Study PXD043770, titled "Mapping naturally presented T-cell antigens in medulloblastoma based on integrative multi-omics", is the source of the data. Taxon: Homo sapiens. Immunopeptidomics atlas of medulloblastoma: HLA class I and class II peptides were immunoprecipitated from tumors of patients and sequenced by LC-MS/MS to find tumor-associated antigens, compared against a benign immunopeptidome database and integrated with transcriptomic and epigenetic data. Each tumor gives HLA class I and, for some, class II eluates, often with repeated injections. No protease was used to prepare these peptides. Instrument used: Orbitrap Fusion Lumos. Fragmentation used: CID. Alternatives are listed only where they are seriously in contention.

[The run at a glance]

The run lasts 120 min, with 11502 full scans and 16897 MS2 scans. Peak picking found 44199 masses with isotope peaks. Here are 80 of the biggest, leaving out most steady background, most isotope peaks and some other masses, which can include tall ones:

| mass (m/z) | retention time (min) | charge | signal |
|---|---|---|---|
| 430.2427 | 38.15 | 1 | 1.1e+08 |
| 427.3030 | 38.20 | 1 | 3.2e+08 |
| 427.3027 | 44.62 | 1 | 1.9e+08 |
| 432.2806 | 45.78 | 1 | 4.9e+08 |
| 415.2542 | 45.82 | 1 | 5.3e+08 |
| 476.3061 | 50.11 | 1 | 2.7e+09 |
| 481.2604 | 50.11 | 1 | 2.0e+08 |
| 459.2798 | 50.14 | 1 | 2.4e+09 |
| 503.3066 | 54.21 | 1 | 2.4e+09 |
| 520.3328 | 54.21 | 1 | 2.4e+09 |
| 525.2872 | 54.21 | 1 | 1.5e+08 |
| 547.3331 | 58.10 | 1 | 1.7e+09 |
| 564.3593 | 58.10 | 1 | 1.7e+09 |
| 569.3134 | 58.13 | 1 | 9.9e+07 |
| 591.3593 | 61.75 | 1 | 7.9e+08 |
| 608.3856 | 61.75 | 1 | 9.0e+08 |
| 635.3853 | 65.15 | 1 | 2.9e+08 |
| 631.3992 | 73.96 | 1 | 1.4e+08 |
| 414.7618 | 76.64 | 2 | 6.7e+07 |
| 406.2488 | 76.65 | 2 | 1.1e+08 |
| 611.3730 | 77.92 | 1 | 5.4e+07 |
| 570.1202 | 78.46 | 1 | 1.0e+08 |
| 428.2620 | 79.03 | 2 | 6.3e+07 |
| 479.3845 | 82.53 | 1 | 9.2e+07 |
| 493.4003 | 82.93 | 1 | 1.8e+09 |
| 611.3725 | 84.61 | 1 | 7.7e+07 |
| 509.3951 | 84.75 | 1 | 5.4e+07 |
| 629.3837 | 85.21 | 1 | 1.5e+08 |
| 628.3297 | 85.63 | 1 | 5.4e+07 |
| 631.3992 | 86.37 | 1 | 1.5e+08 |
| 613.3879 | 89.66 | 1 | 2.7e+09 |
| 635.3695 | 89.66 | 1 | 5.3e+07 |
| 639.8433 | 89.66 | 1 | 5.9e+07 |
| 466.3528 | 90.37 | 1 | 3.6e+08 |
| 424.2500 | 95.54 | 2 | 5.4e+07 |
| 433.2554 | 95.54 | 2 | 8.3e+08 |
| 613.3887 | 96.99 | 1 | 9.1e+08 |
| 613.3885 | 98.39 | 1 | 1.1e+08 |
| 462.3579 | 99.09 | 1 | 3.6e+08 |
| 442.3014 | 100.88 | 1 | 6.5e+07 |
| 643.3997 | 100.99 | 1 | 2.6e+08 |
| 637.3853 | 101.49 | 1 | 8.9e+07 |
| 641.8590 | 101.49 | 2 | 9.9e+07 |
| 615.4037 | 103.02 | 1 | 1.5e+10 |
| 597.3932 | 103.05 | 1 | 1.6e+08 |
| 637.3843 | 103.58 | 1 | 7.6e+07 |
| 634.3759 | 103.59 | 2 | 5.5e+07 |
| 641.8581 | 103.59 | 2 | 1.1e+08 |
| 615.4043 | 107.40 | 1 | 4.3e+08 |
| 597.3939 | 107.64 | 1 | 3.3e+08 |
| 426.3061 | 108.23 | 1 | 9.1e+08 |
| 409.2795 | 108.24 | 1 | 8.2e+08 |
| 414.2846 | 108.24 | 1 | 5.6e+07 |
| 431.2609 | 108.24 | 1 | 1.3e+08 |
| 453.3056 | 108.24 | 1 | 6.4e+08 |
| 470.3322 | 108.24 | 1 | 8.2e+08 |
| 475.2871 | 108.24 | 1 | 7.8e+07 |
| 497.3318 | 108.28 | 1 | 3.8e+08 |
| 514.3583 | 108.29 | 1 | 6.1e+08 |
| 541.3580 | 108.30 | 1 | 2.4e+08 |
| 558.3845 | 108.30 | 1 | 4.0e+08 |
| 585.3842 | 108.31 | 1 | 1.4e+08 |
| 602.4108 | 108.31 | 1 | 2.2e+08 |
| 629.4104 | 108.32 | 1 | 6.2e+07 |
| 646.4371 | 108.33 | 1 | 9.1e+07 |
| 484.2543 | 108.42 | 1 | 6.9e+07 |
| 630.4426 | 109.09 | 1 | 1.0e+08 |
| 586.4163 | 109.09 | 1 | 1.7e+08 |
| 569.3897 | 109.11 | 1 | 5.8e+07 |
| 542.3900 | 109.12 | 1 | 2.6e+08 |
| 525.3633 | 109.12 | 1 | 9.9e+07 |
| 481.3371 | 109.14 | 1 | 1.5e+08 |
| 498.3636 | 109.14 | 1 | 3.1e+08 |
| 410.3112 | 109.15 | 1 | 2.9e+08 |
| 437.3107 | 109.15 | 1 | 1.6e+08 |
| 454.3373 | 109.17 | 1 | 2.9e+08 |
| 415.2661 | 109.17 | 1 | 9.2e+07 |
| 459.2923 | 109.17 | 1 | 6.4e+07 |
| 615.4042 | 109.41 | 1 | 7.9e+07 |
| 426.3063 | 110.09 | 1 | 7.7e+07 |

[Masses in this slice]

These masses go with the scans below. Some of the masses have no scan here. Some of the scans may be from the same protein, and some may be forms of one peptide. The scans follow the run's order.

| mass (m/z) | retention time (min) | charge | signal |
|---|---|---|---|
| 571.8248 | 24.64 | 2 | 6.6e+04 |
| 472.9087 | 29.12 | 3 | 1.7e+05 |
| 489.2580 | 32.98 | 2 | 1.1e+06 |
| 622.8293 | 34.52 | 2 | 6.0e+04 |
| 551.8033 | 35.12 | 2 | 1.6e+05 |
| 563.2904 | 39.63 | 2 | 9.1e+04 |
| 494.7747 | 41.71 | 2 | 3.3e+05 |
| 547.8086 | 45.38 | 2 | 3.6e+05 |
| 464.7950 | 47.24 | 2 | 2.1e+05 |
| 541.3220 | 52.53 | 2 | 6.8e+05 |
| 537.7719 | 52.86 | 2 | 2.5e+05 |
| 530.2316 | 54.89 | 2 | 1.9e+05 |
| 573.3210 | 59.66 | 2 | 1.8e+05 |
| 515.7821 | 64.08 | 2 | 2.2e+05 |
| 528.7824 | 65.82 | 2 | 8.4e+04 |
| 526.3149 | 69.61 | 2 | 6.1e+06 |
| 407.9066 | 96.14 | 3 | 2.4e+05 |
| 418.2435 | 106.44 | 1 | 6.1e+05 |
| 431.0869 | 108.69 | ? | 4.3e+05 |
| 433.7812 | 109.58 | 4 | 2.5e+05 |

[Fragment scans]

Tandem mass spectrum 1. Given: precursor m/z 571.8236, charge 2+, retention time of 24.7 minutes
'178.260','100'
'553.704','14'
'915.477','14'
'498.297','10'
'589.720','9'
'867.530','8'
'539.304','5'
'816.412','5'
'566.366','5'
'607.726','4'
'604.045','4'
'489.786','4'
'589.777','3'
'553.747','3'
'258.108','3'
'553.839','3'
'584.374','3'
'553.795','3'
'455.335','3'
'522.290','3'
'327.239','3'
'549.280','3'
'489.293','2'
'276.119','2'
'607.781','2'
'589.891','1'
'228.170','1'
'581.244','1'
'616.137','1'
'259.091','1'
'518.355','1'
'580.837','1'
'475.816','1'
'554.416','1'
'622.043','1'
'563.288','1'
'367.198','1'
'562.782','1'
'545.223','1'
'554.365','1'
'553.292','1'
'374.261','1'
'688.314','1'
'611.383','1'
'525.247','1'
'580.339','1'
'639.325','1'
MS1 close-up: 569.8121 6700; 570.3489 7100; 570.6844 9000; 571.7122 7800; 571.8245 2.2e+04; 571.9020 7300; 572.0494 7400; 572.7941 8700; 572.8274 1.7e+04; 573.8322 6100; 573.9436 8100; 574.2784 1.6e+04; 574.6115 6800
Top hit: VKVKEPSVQE
P(correct): 0.99
Not ruled out: nothing close
From: Serine/arginine repetitive matrix protein 1 (SRRM1, Q8IYB3)
Labelled peaks:
276.119: y2
688.314: y6
816.412: y7
915.477: y8
522.290: y9 2+
228.170: b2
327.239: b3
455.335: b4
584.374: b5
867.530: b8
498.297: b9 2+
258.108: y2-H2O
259.091: y2-NH3
566.366: b5-H2O
489.293: b9-H2O 2+
489.786: b9-NH3 2+

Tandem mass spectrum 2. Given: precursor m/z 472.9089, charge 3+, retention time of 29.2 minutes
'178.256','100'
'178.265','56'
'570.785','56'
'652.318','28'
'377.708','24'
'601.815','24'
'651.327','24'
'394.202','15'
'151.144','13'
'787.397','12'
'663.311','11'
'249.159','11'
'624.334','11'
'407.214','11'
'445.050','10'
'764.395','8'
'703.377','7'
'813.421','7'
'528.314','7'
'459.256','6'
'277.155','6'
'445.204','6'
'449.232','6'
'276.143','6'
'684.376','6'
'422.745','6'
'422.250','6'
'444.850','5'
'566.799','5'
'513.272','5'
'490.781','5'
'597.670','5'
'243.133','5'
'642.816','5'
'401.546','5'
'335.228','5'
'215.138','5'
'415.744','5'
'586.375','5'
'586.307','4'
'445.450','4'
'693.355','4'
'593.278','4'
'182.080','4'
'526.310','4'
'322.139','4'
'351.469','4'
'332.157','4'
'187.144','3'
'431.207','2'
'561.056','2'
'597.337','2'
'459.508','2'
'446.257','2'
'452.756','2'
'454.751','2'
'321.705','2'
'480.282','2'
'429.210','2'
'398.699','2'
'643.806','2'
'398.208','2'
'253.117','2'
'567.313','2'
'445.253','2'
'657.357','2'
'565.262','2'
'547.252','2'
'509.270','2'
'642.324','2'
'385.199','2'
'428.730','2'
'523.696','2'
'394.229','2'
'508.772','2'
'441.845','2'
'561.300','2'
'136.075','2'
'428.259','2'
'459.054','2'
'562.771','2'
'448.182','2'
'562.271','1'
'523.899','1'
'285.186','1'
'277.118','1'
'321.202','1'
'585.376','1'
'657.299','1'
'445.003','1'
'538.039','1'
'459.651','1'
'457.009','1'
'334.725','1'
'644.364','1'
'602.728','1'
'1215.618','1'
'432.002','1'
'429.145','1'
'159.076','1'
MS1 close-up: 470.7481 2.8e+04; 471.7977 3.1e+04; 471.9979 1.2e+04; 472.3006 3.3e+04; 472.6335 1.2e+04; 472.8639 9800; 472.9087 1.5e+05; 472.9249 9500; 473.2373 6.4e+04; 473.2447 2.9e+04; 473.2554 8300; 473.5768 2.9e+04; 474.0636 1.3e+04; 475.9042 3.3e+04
Top hit: IYDRDPEGKVQP
P(correct): 0.98
Not ruled out: nothing close
From: Cysteine-rich protein 2 (CRIP2, P52943)
Labelled peaks:
528.314: y5
657.357: y6
377.708: y7 2+
513.272: y9 2+
570.785: y10 2+
652.318: y11 2+
277.155: b2
663.311: b5
332.157: b5 2+
445.204: b7 2+
651.327: b11 2+
562.271: y10-NH3 2+
643.806: y11-NH3 2+
642.324: b11-H2O 2+
642.816: b11-NH3 2+
249.159: a2
136.075: Y immonium
562.771: y10-NH3 2+ 13C
Another precursor seems to contribute: SAYGSVKAY/2 at m/z 473.24, with b2 159.076, y1 182.080, y2 253.117, b3 322.139, y4 480.282, b6 565.262, y5 567.313, y6 624.334, b7 693.355, b8 764.395, y7 787.397

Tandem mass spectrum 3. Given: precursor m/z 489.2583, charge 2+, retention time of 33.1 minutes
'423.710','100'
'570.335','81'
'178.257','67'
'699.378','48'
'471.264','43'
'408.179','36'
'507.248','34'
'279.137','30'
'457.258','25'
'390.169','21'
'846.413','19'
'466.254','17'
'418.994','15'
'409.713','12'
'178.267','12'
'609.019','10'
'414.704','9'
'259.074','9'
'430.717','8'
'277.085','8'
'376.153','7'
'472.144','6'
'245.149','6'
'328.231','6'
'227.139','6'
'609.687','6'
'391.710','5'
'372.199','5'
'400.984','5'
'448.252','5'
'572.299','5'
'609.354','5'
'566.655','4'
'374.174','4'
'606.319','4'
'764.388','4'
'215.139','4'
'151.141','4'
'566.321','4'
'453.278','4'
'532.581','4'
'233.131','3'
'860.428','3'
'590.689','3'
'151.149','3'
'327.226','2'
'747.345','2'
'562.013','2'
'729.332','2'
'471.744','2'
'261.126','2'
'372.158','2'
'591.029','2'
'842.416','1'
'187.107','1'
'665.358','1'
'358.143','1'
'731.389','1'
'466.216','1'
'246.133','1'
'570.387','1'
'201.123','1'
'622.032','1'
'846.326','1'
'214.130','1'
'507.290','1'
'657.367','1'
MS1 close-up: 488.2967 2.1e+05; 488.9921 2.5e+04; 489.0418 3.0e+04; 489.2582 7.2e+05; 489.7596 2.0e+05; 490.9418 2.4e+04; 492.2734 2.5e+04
Top hit: GRSAVVEM(+15.99)L
P(correct): 0.99
Not ruled out: nothing close
From: Scaffold protein ILK (ILK, Q13418)
Labelled peaks:
279.137: y2
408.179: y3
507.248: y4
606.319: y5
764.388: y7
214.130: b2
372.199: b4
471.264: b5
570.335: b6
699.378: b7
846.413: b8
423.710: b8 2+
215.139: y2-CH4SO
261.126: y2-H2O
390.169: y3-H2O
414.704: b8-H2O 2+
457.258: parent-CH4SO 2+
259.074: EM(+15.99)-H2O internal
277.085: EM(+15.99) internal
358.143: VEM(+15.99)-H2O internal
376.153: VEM(+15.99) internal

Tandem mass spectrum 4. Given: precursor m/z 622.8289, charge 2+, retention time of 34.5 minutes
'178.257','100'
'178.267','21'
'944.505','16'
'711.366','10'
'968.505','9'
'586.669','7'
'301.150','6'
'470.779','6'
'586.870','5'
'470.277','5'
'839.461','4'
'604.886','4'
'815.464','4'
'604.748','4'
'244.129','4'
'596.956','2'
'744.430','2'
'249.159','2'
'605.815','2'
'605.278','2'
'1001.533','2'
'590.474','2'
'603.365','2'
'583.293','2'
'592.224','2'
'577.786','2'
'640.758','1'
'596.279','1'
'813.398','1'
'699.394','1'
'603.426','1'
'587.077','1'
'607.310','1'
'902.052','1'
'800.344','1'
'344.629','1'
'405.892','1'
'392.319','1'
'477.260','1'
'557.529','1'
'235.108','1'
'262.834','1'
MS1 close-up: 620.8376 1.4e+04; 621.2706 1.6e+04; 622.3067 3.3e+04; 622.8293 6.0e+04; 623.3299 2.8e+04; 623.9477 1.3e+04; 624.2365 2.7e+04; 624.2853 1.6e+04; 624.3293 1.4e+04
Top hit: IYEKPLAEGPQ
P(correct): 0.99
Not ruled out: nothing close
From: Cysteine-rich protein 2 (CRIP2, P52943)
Labelled peaks:
244.129: y2
301.150: y3
711.366: y7
839.461: y8
968.505: y9
744.430: b6
815.464: b7
944.505: b8
1001.533: b9
249.159: a2

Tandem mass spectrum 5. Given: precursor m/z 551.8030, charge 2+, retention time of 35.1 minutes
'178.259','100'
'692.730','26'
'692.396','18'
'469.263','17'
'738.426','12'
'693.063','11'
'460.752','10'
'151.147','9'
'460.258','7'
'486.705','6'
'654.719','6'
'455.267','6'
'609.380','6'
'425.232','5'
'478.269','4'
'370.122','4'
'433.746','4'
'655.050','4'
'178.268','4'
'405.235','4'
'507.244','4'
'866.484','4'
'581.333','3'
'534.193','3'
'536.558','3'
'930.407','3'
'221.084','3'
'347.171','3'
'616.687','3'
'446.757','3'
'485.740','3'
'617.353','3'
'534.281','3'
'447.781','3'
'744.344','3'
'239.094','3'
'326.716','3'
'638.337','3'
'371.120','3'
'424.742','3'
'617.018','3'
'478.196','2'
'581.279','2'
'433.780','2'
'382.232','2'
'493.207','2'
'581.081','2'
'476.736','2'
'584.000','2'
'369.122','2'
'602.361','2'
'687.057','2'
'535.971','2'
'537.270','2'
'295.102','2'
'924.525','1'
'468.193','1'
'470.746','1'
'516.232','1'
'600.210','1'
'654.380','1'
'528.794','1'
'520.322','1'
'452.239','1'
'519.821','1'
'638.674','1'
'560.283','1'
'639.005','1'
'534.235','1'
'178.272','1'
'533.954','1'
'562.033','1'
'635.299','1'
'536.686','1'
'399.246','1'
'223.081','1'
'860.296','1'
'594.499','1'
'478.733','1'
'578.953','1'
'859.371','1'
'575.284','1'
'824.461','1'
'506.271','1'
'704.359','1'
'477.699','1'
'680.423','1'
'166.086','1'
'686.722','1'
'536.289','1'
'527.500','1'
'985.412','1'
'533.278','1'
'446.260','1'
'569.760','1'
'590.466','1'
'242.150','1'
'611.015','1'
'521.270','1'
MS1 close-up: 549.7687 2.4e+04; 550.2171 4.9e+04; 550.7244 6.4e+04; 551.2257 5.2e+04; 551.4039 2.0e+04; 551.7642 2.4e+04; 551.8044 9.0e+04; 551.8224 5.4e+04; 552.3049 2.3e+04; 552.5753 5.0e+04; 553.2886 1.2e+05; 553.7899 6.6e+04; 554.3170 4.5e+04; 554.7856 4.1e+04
Top hit: KRNPLEQAF
P(correct): 0.98
Not ruled out: nothing close
From: Fatty acyl-CoA reductase 1 (FAR1, Q8WVX9)
Labelled peaks:
166.086: y1
704.359: y6
399.246: b3
609.380: b5
738.426: b6
866.484: b7
433.746: b7 2+
469.263: b8 2+
347.171: y3-H2O
424.742: b7-H2O 2+
425.232: b7-NH3 2+
460.258: b8-H2O 2+
460.752: b8-NH3 2+

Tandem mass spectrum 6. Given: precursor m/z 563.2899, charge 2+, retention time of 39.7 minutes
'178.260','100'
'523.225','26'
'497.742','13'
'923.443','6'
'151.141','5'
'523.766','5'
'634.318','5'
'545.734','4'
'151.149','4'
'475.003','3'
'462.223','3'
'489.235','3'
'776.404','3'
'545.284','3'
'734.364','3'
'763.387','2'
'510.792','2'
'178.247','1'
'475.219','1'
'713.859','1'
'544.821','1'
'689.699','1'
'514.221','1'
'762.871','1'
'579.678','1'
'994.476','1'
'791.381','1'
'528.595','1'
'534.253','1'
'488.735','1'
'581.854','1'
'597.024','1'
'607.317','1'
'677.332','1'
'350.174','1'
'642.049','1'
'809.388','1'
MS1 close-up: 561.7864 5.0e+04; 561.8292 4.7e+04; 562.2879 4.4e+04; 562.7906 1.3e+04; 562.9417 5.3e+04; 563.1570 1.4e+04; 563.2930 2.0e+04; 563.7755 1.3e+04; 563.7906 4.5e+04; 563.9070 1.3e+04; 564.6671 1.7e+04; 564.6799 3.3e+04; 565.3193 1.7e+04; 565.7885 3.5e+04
Top hit: RFQSSAVM(+15.99)AL
P(correct): 0.99
Not ruled out: nothing close
From: Histone H3.2 (H3C15, Q71DI3) (or a close relative)
Labelled peaks:
350.174: y3
607.317: y6
677.332: b6
776.404: b7
923.443: b8
462.223: b8 2+
994.476: b9
497.742: b9 2+
488.735: b9-H2O 2+

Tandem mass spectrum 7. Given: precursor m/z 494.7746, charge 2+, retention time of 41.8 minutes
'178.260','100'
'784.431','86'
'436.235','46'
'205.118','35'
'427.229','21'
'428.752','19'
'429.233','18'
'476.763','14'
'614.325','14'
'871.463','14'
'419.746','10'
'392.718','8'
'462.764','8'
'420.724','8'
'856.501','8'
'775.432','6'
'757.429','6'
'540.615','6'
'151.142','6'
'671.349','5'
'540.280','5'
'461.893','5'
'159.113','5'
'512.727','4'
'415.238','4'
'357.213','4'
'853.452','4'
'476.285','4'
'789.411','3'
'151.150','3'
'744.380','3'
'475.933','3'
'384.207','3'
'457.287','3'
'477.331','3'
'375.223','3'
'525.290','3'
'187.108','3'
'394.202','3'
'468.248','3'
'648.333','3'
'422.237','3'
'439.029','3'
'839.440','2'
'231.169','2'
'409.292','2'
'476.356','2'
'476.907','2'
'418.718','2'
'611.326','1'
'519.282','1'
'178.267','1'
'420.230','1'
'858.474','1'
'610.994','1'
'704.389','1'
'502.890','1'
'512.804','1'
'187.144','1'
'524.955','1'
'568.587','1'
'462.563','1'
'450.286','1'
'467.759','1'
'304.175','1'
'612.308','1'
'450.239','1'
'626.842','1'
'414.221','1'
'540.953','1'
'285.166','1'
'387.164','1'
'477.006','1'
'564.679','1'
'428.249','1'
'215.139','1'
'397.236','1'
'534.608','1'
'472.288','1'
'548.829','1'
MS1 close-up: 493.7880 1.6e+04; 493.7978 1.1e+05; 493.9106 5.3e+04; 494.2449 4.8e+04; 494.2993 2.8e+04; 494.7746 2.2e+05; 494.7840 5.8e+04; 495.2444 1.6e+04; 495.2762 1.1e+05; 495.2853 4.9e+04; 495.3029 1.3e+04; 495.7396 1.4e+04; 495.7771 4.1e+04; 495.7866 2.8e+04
Top hit: RQSLEGLSV
P(correct): 0.99
Not ruled out: nothing close
From: Putative lipid scramblase CLPTM1 (CLPTM1, O96005)
Labelled peaks:
205.118: y2
375.223: y4
285.166: b2
614.325: b5
671.349: b6
784.431: b7
392.718: b7 2+
871.463: b8
436.235: b8 2+
187.108: y2-H2O
357.213: y4-H2O
384.207: b7-NH3 2+
853.452: b8-H2O
427.229: b8-H2O 2+

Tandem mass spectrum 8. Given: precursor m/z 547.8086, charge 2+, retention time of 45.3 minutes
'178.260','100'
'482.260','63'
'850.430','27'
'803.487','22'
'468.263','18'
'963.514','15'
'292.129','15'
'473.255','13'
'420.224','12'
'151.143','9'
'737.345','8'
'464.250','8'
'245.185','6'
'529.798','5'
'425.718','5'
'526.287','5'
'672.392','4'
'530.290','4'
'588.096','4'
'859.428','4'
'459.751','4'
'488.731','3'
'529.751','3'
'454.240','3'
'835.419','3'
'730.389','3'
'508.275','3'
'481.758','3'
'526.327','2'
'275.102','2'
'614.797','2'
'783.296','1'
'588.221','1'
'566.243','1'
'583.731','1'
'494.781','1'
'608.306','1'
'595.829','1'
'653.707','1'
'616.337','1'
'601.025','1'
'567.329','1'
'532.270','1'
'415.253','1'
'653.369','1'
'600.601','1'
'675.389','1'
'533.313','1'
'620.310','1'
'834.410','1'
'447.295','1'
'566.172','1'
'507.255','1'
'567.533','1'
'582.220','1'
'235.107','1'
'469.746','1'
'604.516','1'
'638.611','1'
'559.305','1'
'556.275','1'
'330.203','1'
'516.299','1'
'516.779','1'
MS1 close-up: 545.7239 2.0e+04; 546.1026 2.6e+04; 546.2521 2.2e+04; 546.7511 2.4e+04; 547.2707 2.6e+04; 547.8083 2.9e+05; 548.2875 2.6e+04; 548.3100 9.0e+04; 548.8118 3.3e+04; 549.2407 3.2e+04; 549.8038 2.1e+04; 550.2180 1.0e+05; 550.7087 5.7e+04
Top hit: YQKSTELLI
P(correct): 0.99
Not ruled out: nothing close
From: Histone H3.2 (H3C15, Q71DI3) (or a close relative)
Labelled peaks:
245.185: y2
675.389: y6
803.487: y7
292.129: b2
420.224: b3
507.255: b4
608.306: b5
737.345: b6
850.430: b7
425.718: b7 2+
963.514: b8
482.260: b8 2+
275.102: b2-NH3
473.255: b8-H2O 2+

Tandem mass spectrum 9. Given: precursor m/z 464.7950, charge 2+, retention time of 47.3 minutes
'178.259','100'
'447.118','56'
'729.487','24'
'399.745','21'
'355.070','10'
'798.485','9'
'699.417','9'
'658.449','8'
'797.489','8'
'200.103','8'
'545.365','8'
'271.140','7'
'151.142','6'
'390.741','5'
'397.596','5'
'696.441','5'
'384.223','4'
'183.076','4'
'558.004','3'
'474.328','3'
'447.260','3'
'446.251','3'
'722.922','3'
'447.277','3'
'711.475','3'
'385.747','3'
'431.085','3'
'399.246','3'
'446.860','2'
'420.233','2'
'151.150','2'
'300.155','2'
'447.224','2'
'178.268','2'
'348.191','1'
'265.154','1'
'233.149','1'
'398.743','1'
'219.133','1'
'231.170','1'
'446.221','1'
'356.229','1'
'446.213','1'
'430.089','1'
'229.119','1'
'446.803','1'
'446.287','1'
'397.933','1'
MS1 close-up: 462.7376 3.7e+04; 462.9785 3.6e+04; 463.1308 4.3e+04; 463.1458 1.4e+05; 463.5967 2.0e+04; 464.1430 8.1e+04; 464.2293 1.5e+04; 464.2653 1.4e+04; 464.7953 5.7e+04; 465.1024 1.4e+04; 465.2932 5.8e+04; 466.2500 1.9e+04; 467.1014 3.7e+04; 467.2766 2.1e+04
Top hit: AQALAKLTI
P(correct): 0.99
Not ruled out: nothing close
From: Protein unc-45 homolog A (UNC45A, Q9H3U1)
Labelled peaks:
233.149: y2
474.328: y4
545.365: y5
658.449: y6
729.487: y7
200.103: b2
271.140: b3
384.223: b4
696.441: b7
797.489: b8
399.246: b8 2+
711.475: y7-H2O
183.076: b2-NH3
356.229: a4

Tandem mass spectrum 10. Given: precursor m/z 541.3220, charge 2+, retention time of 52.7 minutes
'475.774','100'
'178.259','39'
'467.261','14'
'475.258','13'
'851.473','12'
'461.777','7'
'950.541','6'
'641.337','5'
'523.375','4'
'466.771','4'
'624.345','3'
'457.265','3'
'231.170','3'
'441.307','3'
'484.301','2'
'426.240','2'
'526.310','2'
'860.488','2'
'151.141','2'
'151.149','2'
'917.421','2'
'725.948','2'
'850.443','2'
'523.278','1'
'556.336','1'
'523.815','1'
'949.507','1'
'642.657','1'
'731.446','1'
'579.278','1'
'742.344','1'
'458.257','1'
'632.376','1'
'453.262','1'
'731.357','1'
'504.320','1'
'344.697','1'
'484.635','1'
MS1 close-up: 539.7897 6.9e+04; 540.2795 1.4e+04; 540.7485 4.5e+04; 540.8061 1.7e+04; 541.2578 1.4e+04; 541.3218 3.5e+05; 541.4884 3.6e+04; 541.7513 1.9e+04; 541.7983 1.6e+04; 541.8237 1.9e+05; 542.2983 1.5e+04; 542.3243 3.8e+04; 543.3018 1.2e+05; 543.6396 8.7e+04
Top hit: RQLQDPLVI
P(correct): 0.55
Not ruled out: SRKPGDPLVI (prob. 0.45)
The evidence is split between these peptides.
From: E3 ubiquitin-protein ligase TRIP12 (TRIP12, Q14669), if the peptide is right
Labelled peaks under the best match:
231.170: y2
441.307: y4
556.336: y5
526.310: b4
641.337: b5
851.473: b7
426.240: b7 2+
950.541: b8
475.774: b8 2+
466.771: b8-H2O 2+
467.261: b8-NH3 2+
Another precursor seems to contribute: KVLYQVEGF/2 at m/z 541.80, with b4 504.320, y5 579.278, b5 632.376, b6 731.446, y6 742.344, b7 860.488

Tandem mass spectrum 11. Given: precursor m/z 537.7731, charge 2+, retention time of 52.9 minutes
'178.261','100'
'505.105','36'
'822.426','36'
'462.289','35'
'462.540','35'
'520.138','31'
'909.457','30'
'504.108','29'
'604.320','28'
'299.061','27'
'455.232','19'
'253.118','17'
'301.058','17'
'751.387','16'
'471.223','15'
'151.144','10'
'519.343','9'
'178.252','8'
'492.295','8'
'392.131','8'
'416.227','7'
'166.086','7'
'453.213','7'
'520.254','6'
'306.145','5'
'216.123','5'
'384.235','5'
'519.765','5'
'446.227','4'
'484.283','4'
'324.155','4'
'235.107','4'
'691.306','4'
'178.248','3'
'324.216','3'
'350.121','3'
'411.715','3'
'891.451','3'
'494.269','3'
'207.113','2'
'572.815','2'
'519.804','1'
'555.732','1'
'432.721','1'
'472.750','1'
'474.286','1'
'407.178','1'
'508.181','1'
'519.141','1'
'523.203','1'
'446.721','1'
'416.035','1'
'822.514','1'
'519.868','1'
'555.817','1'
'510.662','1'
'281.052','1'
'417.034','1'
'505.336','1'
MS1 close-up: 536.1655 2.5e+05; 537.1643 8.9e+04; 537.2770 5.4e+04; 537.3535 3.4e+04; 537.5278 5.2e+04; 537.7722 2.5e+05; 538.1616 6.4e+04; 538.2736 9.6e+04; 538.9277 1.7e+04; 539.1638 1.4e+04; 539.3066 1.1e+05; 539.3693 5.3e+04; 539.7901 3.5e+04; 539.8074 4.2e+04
Top hit: RVQGYFASF
P(correct): 0.99
Not ruled out: nothing close
From: E3 ubiquitin-protein ligase RNF213 (RNF213, Q63HN8)
Labelled peaks:
166.086: y1
253.118: y2
324.155: y3
471.223: y4
691.306: y6
384.235: b3
604.320: b5
751.387: b6
822.426: b7
411.715: b7 2+
909.457: b8
455.232: b8 2+
235.107: y2-H2O
306.145: y3-H2O
453.213: y4-H2O
891.451: b8-H2O
446.227: b8-H2O 2+
446.721: b8-NH3 2+

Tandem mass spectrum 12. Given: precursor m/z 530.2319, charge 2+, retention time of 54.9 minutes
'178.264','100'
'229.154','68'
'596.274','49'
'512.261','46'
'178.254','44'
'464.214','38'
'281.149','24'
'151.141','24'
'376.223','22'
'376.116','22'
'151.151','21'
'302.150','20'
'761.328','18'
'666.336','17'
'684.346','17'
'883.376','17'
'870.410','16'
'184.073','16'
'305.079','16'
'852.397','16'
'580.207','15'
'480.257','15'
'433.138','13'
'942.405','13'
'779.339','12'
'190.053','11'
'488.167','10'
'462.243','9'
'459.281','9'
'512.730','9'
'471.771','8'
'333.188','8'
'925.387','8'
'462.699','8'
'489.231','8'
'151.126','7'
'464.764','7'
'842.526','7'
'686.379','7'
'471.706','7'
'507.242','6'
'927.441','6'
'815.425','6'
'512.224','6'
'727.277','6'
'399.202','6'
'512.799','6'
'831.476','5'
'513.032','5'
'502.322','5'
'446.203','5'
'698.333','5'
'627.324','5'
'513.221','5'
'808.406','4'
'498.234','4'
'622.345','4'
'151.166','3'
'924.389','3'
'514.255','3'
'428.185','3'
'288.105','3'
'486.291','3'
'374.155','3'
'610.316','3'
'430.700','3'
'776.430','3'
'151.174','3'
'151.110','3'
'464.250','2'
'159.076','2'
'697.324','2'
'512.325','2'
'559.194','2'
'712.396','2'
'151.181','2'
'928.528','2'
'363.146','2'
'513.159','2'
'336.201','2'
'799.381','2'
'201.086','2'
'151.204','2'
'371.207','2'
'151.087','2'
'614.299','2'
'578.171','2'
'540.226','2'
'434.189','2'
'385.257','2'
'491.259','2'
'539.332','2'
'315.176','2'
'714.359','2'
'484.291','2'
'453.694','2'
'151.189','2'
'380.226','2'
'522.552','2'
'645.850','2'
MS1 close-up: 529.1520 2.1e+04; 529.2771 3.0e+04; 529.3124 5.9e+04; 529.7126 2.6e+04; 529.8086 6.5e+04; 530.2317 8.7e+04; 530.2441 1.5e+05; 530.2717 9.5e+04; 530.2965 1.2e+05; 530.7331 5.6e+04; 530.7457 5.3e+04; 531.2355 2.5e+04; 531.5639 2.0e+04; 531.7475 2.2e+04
Top hit: (+42.01)-M(+15.99)DAGFFRGT
P(correct): 0.99
Not ruled out: nothing close
From: Serine/arginine repetitive matrix protein 1 (SRRM1, Q8IYB3)
Labelled peaks:
333.188: y3
480.257: y4
627.324: y5
684.346: y6
870.410: y8
190.053: b1
305.079: b2
376.116: b3
433.138: b4
580.207: b5
727.277: b6
883.376: b7
159.076: y2-H2O
315.176: y3-H2O
462.243: y4-H2O
666.336: y6-H2O
852.397: y8-H2O
498.234: parent-CH4SO 2+
Another precursor seems to contribute: TFNTPAM(+15.99)YV/2 at m/z 530.24, with y2 281.149, y3 428.185, b4 464.214, y5 596.274, y6 697.324, b7 779.339, b8 942.405

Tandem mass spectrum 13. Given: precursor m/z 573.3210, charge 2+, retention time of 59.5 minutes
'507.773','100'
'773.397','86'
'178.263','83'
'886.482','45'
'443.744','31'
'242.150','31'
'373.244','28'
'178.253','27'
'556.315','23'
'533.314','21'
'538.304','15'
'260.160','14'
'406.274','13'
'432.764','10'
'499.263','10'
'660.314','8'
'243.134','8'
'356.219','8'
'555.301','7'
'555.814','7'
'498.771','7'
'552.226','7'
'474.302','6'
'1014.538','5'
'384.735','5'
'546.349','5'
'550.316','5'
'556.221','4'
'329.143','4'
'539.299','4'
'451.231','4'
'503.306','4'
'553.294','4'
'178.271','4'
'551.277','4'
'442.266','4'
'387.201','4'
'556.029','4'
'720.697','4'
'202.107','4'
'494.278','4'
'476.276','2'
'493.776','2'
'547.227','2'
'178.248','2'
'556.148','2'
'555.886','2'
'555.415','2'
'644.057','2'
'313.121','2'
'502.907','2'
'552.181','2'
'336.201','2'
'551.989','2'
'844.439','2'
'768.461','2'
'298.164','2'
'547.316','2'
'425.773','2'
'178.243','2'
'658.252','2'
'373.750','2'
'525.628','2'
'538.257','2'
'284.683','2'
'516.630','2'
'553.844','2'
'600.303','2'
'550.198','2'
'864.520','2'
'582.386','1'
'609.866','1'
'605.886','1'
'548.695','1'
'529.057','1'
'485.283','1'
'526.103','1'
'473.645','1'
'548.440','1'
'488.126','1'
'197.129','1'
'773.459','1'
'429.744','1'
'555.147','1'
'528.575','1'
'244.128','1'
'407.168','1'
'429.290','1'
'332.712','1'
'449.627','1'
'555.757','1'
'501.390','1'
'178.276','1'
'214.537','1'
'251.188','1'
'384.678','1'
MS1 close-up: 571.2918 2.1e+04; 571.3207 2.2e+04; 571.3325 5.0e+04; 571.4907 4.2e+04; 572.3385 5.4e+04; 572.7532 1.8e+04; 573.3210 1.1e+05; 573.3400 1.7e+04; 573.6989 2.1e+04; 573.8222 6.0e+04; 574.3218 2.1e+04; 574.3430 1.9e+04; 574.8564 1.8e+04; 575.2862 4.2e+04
Top hit: RQDM(+15.99)LILQI
P(correct): 0.99
Not ruled out: nothing close
From: Phosphatidylinositol 4,5-bisphosphate 3-kinase catalytic subunit gamma isoform (PIK3CG, P48736)
Labelled peaks:
260.160: y2
373.244: y3
547.227: b4
660.314: b5
773.397: b6
387.201: b6 2+
886.482: b7
443.744: b7 2+
1014.538: b8
507.773: b8 2+
242.150: y2-H2O
243.134: y2-NH3
356.219: y3-NH3
582.386: y5-NH3
498.771: b8-H2O 2+
499.263: b8-NH3 2+

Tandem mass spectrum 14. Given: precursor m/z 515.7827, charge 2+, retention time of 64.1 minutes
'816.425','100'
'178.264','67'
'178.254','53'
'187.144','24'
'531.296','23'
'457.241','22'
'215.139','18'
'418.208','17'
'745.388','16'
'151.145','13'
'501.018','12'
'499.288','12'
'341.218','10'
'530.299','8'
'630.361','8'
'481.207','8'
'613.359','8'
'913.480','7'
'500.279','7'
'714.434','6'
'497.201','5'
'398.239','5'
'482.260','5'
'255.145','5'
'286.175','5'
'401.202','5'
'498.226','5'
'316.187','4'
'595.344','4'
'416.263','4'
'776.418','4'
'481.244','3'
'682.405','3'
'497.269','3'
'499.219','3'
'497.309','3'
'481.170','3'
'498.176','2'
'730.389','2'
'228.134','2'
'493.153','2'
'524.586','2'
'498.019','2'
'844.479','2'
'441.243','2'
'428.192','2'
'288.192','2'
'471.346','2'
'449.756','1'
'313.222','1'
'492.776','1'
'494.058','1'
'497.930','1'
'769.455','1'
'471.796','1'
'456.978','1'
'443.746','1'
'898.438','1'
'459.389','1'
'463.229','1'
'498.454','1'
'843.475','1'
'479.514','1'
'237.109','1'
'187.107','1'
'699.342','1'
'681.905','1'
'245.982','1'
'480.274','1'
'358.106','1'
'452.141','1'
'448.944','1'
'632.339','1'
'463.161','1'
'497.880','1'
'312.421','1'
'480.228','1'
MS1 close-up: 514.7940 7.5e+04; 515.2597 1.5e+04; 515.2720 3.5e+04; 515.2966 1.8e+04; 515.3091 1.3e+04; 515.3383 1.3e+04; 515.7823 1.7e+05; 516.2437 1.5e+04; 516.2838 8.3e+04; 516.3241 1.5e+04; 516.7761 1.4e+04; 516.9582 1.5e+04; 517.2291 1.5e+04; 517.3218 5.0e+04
Top hit: TLADVLYHV
P(correct): 0.99
Not ruled out: nothing close
From: Set1/Ash2 histone methyltransferase complex subunit ASH2 (ASH2L, Q9UBL3)
Labelled peaks:
255.145: y2
418.208: y3
531.296: y4
630.361: y5
745.388: y6
816.425: y7
215.139: b2
286.175: b3
401.202: b4
613.359: b6
776.418: b7
913.480: b8
457.241: b8 2+
482.260: b5-H2O
595.344: b6-H2O
187.144: a2

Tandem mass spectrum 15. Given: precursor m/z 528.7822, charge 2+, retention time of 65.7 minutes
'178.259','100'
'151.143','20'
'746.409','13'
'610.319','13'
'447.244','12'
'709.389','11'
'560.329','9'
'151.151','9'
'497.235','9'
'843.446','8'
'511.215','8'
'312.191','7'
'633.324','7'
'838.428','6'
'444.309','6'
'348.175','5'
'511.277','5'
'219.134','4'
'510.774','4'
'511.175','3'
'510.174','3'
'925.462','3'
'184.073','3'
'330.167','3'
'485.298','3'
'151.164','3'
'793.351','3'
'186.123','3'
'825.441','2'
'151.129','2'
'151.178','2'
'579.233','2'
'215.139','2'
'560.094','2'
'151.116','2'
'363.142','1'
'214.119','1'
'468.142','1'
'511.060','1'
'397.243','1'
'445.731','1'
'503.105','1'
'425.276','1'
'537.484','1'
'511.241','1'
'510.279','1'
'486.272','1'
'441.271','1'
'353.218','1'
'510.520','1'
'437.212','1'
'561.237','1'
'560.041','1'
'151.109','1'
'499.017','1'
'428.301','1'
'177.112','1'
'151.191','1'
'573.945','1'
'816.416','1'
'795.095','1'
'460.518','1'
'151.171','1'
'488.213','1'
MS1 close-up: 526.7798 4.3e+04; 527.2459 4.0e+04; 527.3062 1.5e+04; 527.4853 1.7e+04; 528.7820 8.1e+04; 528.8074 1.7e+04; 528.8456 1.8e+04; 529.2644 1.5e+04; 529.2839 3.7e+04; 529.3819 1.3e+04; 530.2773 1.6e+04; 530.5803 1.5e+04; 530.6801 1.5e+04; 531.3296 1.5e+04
Top hit: NVPGEIVESL
P(correct): 0.99
Not ruled out: nothing close
From: Beta-casein (CSN2, P02666, Bos taurus), a common contaminant
Labelled peaks:
219.134: y2
348.175: y3
447.244: y4
560.329: y5
843.446: y8
214.119: b2
497.235: b5
610.319: b6
709.389: b7
838.428: b8
925.462: b9
330.167: y3-H2O
825.441: y8-H2O
186.123: a2

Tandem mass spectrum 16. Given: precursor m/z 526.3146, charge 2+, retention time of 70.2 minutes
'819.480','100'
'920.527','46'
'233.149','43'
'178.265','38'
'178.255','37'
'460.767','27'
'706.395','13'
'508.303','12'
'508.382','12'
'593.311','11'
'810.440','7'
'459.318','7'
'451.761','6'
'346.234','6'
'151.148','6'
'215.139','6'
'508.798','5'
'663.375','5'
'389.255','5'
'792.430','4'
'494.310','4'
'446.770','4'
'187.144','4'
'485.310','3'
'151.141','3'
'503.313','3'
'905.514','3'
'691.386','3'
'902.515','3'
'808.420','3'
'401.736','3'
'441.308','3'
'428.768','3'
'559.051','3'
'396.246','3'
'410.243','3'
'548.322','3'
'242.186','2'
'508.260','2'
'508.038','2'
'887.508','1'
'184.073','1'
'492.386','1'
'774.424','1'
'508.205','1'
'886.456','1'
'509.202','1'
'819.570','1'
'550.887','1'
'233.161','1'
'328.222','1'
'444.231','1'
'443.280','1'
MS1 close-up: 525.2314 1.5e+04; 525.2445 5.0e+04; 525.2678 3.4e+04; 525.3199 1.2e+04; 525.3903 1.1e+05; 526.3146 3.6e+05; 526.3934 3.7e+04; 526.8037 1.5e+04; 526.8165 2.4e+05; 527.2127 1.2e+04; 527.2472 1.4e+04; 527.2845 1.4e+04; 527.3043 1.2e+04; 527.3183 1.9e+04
Top hit: KLFGM(+15.99)IITI
P(correct): 0.99
Not ruled out: nothing close
From: Protein transport protein Sec61 subunit alpha isoform 1 (SEC61A1, P61619) (or a close relative)
Labelled peaks:
233.149: y2
346.234: y3
459.318: y4
663.375: y6
810.440: y7
242.186: b2
389.255: b3
593.311: b5
706.395: b6
819.480: b7
410.243: b7 2+
920.527: b8
460.767: b8 2+
215.139: y2-H2O
328.222: y3-H2O
441.308: y4-H2O
792.430: y7-H2O
905.514: y8-H2O
902.515: b8-H2O
451.761: b8-H2O 2+

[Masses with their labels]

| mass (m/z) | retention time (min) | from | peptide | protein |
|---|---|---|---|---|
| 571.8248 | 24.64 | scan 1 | VKVKEPSVQE | SRRM1 |
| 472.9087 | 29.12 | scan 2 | IYDRDPEGKVQP | CRIP2 |
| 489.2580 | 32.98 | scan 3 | GRSAVVEM(+15.99)L | ILK |
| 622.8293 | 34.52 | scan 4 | IYEKPLAEGPQ | CRIP2 |
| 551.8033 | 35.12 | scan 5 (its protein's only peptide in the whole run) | KRNPLEQAF | FAR1 (rests on one peptide) |
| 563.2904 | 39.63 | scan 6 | RFQSSAVM(+15.99)AL | H3C15 (or a close relative) |
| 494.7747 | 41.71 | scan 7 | RQSLEGLSV | CLPTM1 |
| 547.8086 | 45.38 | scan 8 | YQKSTELLI | H3C15 (or a close relative) |
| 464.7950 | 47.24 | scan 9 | AQALAKLTI | UNC45A |
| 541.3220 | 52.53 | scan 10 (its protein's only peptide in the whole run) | RQLQDPLVI (uncertain) | TRIP12, if the peptide is right (rests on one peptide) |
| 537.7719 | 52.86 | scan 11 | RVQGYFASF | RNF213 |
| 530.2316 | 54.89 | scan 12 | (+42.01)-M(+15.99)DAGFFRGT | SRRM1 |
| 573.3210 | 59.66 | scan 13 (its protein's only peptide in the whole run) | RQDM(+15.99)LILQI | PIK3CG (rests on one peptide) |
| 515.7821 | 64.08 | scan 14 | TLADVLYHV | ASH2L |
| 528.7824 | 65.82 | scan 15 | NVPGEIVESL | CSN2 of Bos taurus, a contaminant |
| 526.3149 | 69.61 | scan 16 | KLFGM(+15.99)IITI | SEC61A1 (or a close relative) |
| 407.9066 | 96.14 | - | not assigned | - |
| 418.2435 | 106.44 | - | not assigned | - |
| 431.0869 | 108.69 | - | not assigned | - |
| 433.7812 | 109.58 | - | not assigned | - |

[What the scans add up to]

- Scans 1 and 12: 2 peptides of Serine/arginine repetitive matrix protein 1 (SRRM1, Q8IYB3). These scans cover residues 1-9 and 228-237 of its 904 residues.
- Scans 2 and 4: 2 peptides of Cysteine-rich protein 2 (CRIP2, P52943). These scans cover residues 76-86 and 197-208 of its 208 residues.
- Scans 6 and 8: 2 peptides of Histone H3.2 (H3C15, Q71DI3). These scans cover residues 55-63 and 84-93 of its 136 residues. Each could also come from a close relative.